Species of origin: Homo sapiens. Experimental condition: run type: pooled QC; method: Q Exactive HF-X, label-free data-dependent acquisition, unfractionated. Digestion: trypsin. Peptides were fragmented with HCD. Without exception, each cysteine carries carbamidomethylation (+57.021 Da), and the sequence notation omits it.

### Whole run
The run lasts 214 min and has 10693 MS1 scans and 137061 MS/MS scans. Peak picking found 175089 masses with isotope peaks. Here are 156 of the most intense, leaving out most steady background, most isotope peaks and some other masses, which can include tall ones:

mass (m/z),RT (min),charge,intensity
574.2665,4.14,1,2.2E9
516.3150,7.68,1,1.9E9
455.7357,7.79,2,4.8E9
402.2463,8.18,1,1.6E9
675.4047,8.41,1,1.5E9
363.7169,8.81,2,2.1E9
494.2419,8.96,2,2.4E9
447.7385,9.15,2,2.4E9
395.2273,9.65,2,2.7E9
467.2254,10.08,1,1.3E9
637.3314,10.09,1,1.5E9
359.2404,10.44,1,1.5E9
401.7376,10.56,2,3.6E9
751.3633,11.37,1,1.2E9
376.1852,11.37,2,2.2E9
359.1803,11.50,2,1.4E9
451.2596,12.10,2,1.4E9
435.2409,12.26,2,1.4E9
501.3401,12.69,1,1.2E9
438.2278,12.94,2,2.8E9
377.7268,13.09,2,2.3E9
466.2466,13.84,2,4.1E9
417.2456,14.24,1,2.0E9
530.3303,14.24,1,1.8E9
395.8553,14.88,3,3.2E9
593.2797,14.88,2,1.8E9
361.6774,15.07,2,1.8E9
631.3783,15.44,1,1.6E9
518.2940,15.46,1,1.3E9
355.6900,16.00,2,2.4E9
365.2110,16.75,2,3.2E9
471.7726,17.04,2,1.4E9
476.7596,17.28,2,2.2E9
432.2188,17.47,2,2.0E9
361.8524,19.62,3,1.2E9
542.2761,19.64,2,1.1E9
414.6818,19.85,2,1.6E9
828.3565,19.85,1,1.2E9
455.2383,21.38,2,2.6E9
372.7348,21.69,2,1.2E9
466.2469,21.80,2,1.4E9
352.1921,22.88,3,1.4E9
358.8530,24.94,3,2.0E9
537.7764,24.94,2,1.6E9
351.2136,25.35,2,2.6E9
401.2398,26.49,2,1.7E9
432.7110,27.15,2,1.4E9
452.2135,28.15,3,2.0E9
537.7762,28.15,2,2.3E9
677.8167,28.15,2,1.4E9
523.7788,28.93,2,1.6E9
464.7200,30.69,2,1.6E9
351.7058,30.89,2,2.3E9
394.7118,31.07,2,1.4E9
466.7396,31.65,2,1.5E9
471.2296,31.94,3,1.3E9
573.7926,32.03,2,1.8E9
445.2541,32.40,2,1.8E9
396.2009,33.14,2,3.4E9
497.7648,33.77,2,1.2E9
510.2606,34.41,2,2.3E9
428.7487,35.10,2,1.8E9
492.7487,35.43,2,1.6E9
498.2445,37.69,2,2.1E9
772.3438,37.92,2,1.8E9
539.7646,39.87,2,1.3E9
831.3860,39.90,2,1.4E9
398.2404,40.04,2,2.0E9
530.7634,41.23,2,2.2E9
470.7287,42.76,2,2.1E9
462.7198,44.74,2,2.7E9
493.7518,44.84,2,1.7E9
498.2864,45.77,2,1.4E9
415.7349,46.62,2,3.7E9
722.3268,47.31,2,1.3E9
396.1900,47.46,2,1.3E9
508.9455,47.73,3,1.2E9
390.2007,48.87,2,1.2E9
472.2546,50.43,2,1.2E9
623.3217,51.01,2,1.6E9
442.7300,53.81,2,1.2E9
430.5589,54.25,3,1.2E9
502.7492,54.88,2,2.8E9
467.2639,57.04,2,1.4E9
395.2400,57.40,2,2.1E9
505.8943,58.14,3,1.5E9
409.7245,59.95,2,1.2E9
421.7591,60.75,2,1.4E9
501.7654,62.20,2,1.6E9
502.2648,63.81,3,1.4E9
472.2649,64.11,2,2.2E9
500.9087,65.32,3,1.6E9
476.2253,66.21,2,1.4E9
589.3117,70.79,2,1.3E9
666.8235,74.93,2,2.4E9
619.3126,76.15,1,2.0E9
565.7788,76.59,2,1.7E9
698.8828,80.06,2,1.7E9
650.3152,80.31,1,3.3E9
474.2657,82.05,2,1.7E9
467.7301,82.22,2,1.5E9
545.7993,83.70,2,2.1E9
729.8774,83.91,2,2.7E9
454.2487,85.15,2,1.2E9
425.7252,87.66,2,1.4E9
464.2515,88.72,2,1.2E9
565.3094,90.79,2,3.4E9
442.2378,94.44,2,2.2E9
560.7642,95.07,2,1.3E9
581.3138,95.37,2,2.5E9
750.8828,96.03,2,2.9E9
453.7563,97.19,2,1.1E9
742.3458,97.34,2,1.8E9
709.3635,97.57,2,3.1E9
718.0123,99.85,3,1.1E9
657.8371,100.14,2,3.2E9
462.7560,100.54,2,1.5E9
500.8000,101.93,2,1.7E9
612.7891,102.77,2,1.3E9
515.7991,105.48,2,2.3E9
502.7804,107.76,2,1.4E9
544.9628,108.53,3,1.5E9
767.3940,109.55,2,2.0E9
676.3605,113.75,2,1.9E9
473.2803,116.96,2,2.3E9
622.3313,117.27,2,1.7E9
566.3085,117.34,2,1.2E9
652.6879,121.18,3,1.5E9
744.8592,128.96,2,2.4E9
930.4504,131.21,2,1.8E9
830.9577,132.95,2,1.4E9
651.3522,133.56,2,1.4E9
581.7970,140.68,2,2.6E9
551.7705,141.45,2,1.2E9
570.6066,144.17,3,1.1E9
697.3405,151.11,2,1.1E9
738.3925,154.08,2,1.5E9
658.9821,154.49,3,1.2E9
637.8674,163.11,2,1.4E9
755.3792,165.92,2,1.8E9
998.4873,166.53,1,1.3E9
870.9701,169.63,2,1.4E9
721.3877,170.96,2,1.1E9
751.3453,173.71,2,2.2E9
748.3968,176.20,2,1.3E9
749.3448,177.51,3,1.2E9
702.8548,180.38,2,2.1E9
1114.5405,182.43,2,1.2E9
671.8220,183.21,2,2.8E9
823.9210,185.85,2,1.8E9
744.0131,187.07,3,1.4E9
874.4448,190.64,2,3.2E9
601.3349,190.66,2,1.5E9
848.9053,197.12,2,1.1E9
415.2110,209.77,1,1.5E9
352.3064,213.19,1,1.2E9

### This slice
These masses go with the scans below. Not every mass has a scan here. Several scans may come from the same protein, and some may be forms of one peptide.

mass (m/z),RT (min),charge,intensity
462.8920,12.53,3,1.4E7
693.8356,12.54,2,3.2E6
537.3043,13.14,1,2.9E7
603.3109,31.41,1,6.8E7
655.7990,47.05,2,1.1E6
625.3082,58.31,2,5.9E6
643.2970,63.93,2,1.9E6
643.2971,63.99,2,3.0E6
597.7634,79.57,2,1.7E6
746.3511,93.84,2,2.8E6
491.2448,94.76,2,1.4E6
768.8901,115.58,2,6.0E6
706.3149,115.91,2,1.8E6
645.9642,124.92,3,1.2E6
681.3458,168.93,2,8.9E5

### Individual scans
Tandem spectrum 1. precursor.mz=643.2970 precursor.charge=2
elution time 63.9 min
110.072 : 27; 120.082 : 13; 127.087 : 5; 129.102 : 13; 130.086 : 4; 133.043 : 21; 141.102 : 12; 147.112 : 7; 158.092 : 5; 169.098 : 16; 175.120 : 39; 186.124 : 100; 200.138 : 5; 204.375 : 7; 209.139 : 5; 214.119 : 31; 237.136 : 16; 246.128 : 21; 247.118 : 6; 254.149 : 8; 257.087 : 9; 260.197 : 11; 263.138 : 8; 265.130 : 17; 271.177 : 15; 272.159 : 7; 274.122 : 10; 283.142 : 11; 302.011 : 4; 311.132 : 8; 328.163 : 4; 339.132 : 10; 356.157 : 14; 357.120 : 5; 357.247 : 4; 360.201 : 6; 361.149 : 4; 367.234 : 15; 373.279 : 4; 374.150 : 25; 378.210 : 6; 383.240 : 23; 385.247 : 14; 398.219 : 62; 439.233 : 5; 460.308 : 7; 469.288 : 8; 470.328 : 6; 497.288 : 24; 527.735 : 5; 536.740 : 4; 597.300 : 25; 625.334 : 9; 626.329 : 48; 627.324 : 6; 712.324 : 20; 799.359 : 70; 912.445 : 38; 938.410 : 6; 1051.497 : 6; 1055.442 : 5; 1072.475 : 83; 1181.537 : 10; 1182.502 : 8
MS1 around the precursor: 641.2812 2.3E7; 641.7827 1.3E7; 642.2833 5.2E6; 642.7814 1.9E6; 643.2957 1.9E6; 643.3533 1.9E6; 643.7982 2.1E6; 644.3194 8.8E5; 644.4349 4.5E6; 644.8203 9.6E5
Matches:
  NVCLSDSATYR | 0.99
From: Isoform 6 of Titin (TTN, Q8WZ42-6)
Peaks accounted for:
133.043	C(cam) immonium
158.092	y1-NH3
175.120	y1
186.124	a2
214.119	b2
246.128	internal CL-CO
274.122	internal CL
357.120	b3-NH3
374.150	b3
439.233	y3
527.735	y9-H2O++
536.740	y9++
597.300	y5
712.324	y6
799.359	y7
912.445	y8
1055.442	y9-NH3
1072.475	y9

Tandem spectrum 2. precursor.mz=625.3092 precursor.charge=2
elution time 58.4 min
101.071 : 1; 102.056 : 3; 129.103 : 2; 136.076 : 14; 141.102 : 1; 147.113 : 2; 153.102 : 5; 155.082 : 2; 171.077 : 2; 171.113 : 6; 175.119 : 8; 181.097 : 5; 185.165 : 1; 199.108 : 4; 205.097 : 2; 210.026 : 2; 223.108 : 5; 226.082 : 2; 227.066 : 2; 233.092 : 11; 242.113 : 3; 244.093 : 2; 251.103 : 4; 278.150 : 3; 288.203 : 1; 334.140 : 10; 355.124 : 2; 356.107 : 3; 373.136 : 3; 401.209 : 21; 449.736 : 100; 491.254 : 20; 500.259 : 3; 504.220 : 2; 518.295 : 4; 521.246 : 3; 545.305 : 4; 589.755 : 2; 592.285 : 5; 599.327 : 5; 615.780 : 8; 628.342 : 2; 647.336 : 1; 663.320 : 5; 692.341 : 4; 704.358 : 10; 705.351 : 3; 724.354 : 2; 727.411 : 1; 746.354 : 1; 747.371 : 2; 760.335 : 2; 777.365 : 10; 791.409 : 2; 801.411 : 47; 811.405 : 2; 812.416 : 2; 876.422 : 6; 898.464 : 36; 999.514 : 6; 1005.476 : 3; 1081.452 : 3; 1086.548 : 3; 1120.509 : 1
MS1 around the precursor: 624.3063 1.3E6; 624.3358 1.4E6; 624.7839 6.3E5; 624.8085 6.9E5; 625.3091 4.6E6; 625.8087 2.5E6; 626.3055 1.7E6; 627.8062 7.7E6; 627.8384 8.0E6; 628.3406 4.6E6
Matches:
  YSTPPGETLER | 0.99
From: Isoform 6 of Titin (TTN, Q8WZ42-6)
Peaks accounted for:
102.056	E immonium
136.076	Y immonium
155.082	internal PG
171.113	internal TP-CO
175.119	y1
181.097	internal TP-H2O
199.108	internal TP
223.108	a2
233.092	b2-H2O
251.103	b2
334.140	b3-H2O
401.209	y7++
449.736	y8++
491.254	y9-H2O++
500.259	y9++
518.295	y4
647.336	y5
704.358	y6
801.411	y7
898.464	y8
999.514	y9
1086.548	y10

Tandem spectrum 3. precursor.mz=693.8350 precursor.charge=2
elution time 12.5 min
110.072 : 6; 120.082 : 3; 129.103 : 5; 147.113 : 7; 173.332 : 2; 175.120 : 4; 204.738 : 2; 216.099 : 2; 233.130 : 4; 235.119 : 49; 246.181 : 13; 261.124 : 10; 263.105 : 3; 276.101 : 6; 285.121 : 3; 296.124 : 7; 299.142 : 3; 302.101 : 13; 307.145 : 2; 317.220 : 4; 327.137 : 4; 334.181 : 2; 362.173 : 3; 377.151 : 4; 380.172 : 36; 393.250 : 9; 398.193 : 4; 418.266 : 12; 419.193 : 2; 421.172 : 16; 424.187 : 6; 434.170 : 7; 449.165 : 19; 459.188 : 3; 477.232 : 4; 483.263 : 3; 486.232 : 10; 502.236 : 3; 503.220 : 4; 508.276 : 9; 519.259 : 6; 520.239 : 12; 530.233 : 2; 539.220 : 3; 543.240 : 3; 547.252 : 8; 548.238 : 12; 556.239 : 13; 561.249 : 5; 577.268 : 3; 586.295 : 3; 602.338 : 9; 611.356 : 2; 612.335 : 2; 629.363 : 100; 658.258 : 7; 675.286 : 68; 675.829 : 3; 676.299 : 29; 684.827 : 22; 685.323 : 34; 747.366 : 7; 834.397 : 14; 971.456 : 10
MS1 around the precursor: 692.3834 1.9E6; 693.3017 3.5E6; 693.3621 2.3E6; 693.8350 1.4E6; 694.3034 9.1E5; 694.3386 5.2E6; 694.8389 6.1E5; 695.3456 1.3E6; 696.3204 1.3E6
Matches:
  QSSIHSGGETVER | 0.90
From: Isoform 6 of Titin (TTN, Q8WZ42-6)
Peaks accounted for:
110.072	H immonium
175.120	y1
216.099	b2
285.121	b3-H2O
477.232	y9-H2O++
486.232	y9++
586.295	y11++
684.827	precursor-H2O++
685.323	precursor-NH3++
747.366	y7
834.397	y8
971.456	y9

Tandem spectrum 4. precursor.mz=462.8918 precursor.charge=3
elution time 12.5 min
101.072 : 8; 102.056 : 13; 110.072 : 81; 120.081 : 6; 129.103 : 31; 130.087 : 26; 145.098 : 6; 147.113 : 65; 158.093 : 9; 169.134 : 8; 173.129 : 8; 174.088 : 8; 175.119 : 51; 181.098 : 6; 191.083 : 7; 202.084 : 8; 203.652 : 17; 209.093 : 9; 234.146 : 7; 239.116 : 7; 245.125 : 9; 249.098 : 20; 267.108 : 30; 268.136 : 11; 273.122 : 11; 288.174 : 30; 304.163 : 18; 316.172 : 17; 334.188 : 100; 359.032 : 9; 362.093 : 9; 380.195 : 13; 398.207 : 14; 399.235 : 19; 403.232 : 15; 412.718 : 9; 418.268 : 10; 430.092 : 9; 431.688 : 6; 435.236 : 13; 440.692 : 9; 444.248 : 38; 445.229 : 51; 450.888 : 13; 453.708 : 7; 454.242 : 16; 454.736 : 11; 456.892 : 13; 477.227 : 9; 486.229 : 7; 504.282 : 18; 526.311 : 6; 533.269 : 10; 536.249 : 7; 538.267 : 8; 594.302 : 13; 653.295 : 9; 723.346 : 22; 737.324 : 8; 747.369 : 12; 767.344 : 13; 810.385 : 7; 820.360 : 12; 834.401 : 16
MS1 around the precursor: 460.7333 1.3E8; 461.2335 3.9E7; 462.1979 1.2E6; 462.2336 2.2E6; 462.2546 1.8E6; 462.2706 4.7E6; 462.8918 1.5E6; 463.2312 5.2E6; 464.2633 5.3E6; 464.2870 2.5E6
Same neutral mass as scan 3, in a different charge state and at about the same time. Shared peaks include that scan's y1, y7, y8 and y9++.
Matches:
  QSSIHSGGETVER | 0.99
From: Isoform 6 of Titin (TTN, Q8WZ42-6)
Peaks accounted for:
101.072	a1
102.056	E immonium
110.072	H immonium
158.093	y1-NH3
175.119	y1
202.084	internal SGG
268.136	b5-H2O++
304.163	y2
398.207	b4-H2O
403.232	y3
456.892	precursor-H2O+++
477.227	y9-H2O++
486.229	y9++
504.282	y4
536.249	b5-NH3
737.324	b8-NH3
747.369	y7
834.401	y8

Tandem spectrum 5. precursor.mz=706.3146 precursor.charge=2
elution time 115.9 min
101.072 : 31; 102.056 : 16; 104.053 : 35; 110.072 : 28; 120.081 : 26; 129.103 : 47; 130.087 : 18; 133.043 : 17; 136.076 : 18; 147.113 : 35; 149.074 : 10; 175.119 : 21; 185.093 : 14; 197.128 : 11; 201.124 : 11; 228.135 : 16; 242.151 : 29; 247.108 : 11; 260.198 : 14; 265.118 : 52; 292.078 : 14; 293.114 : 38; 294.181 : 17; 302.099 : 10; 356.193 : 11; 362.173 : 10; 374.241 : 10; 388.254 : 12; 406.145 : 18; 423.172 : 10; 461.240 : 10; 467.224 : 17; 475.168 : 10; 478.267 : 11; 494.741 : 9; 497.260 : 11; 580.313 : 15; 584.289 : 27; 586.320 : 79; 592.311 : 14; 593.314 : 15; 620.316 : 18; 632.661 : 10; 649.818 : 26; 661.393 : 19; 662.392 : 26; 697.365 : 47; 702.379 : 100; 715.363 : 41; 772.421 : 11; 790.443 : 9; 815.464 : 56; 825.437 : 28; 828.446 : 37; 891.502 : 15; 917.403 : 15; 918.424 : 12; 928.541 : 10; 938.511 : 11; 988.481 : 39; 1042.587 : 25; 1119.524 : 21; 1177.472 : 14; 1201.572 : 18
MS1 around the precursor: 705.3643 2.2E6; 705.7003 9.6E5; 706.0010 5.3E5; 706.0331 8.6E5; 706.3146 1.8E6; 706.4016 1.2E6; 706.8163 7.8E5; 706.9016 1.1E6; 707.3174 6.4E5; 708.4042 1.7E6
Matches:
  EYMCIEPDNIK | 0.99
From: Isoform 6 of Titin (TTN, Q8WZ42-6)
Peaks accounted for:
102.056	a1
104.053	M immonium
129.103	y1-H2O
130.087	y1-NH3
133.043	C(cam) immonium
136.076	Y immonium
147.113	y1
260.198	y2
265.118	a2
293.114	b2
374.241	y3
406.145	b3-H2O
494.741	y8++
586.320	y5
715.363	y6
828.446	y7
988.481	y8
1119.524	y9
Probably co-isolated: KMEGDLNEMEIQLSHANR, charge 3, m/z 705.67; its peaks: y1 175.119, y4 497.260, y5 584.289, y7 825.437, b8 917.403

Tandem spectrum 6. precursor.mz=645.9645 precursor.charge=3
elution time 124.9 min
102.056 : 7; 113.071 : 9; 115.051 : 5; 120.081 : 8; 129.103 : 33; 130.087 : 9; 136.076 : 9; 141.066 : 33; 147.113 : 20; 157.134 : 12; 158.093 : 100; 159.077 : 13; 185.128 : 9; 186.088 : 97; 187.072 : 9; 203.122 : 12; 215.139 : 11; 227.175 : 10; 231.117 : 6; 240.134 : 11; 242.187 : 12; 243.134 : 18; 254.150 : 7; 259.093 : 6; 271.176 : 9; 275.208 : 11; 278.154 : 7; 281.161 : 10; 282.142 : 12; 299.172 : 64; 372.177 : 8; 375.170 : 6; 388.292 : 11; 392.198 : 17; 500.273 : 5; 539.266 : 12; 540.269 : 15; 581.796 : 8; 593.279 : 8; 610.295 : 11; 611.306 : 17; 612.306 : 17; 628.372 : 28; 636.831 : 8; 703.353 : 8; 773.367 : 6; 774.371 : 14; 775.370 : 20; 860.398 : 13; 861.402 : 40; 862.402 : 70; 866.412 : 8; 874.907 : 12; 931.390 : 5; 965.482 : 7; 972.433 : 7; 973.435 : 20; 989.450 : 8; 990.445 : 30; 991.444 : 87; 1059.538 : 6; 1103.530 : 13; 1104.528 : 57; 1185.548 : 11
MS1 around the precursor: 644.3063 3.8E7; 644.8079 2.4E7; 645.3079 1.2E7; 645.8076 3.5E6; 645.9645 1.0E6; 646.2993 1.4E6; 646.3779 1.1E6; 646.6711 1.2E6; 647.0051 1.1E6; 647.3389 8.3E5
Matches: none found

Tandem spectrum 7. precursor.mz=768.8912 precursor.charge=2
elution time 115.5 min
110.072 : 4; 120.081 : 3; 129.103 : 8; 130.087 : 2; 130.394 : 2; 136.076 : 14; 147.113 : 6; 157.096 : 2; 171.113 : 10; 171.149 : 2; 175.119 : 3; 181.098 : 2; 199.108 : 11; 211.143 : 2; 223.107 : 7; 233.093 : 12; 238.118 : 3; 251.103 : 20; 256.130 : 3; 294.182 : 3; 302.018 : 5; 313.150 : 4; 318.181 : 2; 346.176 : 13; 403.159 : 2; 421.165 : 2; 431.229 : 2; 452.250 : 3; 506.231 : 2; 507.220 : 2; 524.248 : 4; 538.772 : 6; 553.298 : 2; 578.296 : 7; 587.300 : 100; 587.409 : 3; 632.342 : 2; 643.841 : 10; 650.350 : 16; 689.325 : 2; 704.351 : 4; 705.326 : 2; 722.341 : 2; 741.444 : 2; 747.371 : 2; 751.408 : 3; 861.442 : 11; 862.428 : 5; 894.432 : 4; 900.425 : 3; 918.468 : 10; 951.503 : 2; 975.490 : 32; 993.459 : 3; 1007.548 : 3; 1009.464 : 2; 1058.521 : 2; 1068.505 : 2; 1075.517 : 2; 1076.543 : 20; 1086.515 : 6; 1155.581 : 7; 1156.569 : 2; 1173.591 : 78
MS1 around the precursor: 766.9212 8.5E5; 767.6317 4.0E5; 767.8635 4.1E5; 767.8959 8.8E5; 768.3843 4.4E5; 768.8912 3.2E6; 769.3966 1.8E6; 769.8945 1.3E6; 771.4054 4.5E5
Matches:
  YSIPTGGPNPTGTFK | 0.99
From: Isoform 6 of Titin (TTN, Q8WZ42-6)
Peaks accounted for:
120.081	F immonium
129.103	y1-H2O
130.087	y1-NH3
136.076	Y immonium
147.113	y1
171.113	internal PT-CO
181.098	internal PT-H2O
199.108	internal PT
211.143	internal IP
223.107	a2
233.093	b2-H2O
238.118	internal PTG-H2O
251.103	b2
256.130	internal PTG
294.182	y2
313.150	internal NPT
346.176	b3-H2O
431.229	y8++
452.250	y4
524.248	internal PTGGPN
538.772	y11++
553.298	y5
578.296	y12-H2O++
587.300	y12++
632.342	y6-H2O
643.841	y13++
650.350	y6
747.371	y7-NH3
861.442	y8
918.468	y9
975.490	y10
1058.521	y11-H2O
1068.505	b11-NH3
1076.543	y11
1155.581	y12-H2O
1156.569	y12-NH3
1173.591	y12

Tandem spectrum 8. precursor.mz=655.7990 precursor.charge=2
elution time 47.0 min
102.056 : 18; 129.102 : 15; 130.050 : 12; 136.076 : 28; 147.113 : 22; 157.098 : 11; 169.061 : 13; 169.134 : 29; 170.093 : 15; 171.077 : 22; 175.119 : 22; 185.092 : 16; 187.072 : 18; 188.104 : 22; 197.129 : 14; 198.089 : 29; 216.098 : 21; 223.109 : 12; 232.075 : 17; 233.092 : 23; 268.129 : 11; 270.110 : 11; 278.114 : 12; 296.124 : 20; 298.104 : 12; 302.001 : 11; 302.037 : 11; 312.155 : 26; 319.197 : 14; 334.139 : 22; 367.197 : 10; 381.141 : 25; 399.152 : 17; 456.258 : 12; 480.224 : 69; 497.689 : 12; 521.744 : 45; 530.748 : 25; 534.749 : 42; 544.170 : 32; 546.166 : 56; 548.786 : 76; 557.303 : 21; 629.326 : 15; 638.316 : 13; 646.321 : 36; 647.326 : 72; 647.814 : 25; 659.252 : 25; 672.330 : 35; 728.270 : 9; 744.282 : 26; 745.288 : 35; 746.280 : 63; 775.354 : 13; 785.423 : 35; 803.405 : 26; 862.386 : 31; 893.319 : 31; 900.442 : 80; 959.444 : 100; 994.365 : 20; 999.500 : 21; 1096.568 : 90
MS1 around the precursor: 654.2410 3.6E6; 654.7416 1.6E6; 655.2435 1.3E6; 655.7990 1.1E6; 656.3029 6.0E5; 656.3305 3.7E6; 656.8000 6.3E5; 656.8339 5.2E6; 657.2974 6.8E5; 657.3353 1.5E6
Matches:
  YSTPSEGEVGER | 0.99
From: Isoform 6 of Titin (TTN, Q8WZ42-6)
Peaks accounted for:
102.056	E immonium
136.076	Y immonium
175.119	y1
223.109	a2
233.092	b2-H2O
334.139	b3-H2O
480.224	y9++
521.744	y10-H2O++
530.748	y10++
646.321	y6
775.354	y7
862.386	y8
959.444	y9

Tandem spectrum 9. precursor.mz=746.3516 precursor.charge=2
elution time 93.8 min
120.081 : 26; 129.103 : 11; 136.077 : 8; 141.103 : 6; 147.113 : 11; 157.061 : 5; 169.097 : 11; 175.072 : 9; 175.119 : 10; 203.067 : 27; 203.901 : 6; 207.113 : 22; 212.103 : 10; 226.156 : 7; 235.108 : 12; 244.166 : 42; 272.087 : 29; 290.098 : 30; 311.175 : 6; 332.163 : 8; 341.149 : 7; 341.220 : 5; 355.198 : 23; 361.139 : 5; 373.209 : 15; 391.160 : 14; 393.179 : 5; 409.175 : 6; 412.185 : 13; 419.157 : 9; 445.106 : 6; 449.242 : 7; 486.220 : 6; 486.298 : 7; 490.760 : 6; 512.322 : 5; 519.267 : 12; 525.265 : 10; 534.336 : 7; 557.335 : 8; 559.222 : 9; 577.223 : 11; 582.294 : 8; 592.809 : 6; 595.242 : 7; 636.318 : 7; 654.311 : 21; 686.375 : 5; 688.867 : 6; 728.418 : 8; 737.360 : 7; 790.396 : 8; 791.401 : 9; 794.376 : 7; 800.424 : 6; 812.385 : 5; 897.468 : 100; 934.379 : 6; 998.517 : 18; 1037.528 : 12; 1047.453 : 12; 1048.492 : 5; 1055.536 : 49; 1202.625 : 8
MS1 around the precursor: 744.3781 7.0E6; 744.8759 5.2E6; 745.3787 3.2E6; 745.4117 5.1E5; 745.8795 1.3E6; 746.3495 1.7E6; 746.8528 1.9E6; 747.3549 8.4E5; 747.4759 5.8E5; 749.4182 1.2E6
Matches:
  SDSFGTPNEAIEPK | 0.99
From: Isoform 6 of Titin (TTN, Q8WZ42-6)
Peaks accounted for:
120.081	F immonium
129.103	y1-H2O
147.113	y1
175.072	a2
203.067	b2
207.113	internal SF-CO
212.103	internal PN
226.156	y2-H2O
235.108	internal SF
244.166	y2
272.087	b3-H2O
290.098	b3
341.149	internal PNE
355.198	y3-H2O
373.209	y3
393.179	internal SFGT
412.185	internal PNEA
419.157	b4-H2O
449.242	y8++
486.298	y4
490.760	y9-H2O++
519.267	y10-H2O++
525.265	internal PNEAI
557.335	y5
577.223	b6-H2O
592.809	y11-H2O++
595.242	b6
636.318	y12-H2O++
654.311	internal PNEAIE
686.375	y6
737.360	precursor-H2O++
800.424	y7
897.468	y8
998.517	y9
1037.528	y10-H2O
1055.536	y10
1202.625	y11

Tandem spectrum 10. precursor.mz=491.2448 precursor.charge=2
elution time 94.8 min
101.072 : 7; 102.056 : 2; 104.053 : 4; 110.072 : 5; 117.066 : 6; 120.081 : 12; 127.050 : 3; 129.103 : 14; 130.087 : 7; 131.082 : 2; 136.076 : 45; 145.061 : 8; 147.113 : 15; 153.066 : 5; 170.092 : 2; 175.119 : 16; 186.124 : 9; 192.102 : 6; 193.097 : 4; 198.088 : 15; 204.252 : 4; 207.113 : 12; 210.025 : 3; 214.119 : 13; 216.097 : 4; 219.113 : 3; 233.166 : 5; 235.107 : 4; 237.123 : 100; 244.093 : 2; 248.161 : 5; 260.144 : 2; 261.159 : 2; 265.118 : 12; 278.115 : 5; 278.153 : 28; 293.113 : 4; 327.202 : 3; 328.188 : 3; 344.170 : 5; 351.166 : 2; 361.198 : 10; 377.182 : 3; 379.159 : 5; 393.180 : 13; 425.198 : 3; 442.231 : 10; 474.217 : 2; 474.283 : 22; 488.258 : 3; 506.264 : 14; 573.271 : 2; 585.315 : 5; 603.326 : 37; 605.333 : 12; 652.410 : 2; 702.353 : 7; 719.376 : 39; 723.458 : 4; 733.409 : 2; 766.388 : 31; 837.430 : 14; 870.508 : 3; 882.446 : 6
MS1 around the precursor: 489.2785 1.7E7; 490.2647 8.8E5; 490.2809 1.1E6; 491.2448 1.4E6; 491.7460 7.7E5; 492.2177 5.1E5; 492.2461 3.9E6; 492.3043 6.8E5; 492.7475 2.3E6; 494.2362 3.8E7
Matches:
  GSAYEIWR | 0.99
From: Isoform 6 of Titin (TTN, Q8WZ42-6)
Peaks accounted for:
102.056	E immonium
117.066	a2
127.050	b2-H2O
136.076	Y immonium
145.061	b2
175.119	y1
198.088	b3-H2O
216.097	b3
344.170	y2-NH3
351.166	a4
361.198	y2
379.159	b4
474.283	y3
585.315	y4-H2O
603.326	y4
766.388	y5
837.430	y6

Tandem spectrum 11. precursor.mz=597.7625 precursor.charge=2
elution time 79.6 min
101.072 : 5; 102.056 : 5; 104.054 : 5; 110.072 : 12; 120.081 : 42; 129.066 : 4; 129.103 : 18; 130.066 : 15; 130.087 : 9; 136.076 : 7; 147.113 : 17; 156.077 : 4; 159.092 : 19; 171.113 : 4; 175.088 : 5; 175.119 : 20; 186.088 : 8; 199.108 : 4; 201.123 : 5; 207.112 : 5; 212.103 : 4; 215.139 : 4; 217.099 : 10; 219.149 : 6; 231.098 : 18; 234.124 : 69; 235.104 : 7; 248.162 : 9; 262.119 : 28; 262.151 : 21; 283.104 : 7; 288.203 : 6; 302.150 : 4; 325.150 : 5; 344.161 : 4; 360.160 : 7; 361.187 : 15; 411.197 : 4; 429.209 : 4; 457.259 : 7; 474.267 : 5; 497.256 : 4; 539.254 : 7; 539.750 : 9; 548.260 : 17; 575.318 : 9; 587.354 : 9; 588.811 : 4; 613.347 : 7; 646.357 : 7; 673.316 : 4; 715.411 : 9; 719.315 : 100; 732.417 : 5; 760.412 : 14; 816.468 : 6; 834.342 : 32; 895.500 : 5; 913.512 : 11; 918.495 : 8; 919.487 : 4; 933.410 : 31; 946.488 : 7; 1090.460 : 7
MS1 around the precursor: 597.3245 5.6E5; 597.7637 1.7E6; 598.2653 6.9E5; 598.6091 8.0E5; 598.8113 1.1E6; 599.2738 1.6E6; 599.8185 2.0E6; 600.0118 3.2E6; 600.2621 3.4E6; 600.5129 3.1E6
Matches:
  NFVDPNMDSR | 0.98
From: Isoform 6 of Titin (TTN, Q8WZ42-6)
Peaks accounted for:
104.054	M immonium
120.081	F immonium
175.119	y1
212.103	internal PN
234.124	a2
262.119	b2
262.151	y2
344.161	b3-NH3
360.160	y6++
361.187	b3
719.315	y6
834.342	y7
933.410	y8

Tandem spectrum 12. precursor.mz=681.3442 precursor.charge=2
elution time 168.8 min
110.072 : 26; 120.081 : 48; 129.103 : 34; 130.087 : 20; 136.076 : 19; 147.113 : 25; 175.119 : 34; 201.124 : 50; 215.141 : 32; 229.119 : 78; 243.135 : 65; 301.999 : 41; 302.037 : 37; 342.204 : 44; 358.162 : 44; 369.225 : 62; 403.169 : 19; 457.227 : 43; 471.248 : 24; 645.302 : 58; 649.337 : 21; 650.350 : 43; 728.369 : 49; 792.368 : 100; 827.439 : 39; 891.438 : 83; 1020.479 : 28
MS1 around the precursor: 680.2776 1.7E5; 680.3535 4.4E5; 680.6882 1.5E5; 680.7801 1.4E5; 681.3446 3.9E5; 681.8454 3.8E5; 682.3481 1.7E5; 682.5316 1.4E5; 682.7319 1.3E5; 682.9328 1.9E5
Matches:
  IDLEVFEM[Oxidation]PPR | 0.99
From: Isoform 6 of Titin (TTN, Q8WZ42-6)
Peaks accounted for:
120.081	F immonium
175.119	y1
201.124	a2
215.141	internal LE-CO
229.119	b2
243.135	internal LE
342.204	b3
358.162	internal DLE
369.225	y3
457.227	internal DLEV
471.248	b4
645.302	y5
728.369	y6-CH4SO
792.368	y6
827.439	y7-CH4SO
891.438	y7
1020.479	y8

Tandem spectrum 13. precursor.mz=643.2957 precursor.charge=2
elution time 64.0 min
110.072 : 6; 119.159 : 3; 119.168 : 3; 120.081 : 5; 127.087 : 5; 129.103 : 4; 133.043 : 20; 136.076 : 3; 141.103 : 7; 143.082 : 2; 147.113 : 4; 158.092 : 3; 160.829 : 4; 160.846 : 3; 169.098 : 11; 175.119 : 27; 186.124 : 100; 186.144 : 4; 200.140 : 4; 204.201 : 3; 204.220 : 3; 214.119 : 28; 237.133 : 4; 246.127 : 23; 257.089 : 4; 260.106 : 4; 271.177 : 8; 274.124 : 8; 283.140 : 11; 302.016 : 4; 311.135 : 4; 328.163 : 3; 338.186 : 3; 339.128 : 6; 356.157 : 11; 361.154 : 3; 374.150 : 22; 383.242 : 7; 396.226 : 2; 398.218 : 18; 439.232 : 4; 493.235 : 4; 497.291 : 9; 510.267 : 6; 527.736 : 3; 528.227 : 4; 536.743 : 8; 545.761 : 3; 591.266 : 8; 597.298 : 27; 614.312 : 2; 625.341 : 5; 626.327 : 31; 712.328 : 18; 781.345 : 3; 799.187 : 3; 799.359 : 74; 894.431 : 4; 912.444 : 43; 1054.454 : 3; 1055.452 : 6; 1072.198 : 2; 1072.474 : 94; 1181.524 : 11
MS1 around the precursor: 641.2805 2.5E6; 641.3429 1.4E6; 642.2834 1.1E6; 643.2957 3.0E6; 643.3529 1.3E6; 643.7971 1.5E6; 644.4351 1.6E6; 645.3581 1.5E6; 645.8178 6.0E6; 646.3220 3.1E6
The same precursor as scan 1 and at about the same time. The peaks in common include scan 1's y1, y3, y5, y6, y7, y8, y9 and y9++.
Matches:
  NVCLSDSATYR | 0.99
From: Isoform 6 of Titin (TTN, Q8WZ42-6)
Peaks accounted for:
133.043	C(cam) immonium
136.076	Y immonium
158.092	y1-NH3
175.119	y1
186.124	a2
214.119	b2
246.127	internal CL-CO
260.106	internal VC
274.124	internal CL
338.186	y2
361.154	internal CLS
374.150	b3
439.232	y3
510.267	y4
527.736	y9-H2O++
528.227	y9-NH3++
536.743	y9++
597.298	y5
712.328	y6
781.345	y7-H2O
799.359	y7
894.431	y8-H2O
912.444	y8
1054.454	y9-H2O
1055.452	y9-NH3
1072.474	y9

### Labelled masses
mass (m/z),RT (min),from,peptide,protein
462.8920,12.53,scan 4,QSSIHSGGETVER,TTN
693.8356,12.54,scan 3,QSSIHSGGETVER,TTN
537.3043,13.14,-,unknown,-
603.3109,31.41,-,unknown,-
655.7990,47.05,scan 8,YSTPSEGEVGER,TTN
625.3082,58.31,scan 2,YSTPPGETLER,TTN
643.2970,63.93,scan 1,NVCLSDSATYR,TTN
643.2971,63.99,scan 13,NVCLSDSATYR,TTN
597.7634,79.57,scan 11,NFVDPNMDSR,TTN
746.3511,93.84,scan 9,SDSFGTPNEAIEPK,TTN
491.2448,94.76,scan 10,GSAYEIWR,TTN
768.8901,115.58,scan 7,YSIPTGGPNPTGTFK,TTN
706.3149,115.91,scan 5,EYMCIEPDNIK,TTN
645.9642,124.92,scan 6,unknown,-
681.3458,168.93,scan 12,IDLEVFEM[Oxidation]PPR,TTN

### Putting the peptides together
- Scans 1, 2, 3, 4, 5, 7, 8, 9, 10, 11, 12 and 13: 10 peptides of Isoform 6 of Titin (TTN, Q8WZ42-6). These scans cover residues 5015-5027, 5039-5061, 5117-5131, 5156-5177, 5353-5362, 5371-5381, 5416-5426 and 5442-5452 of its 5604 residues.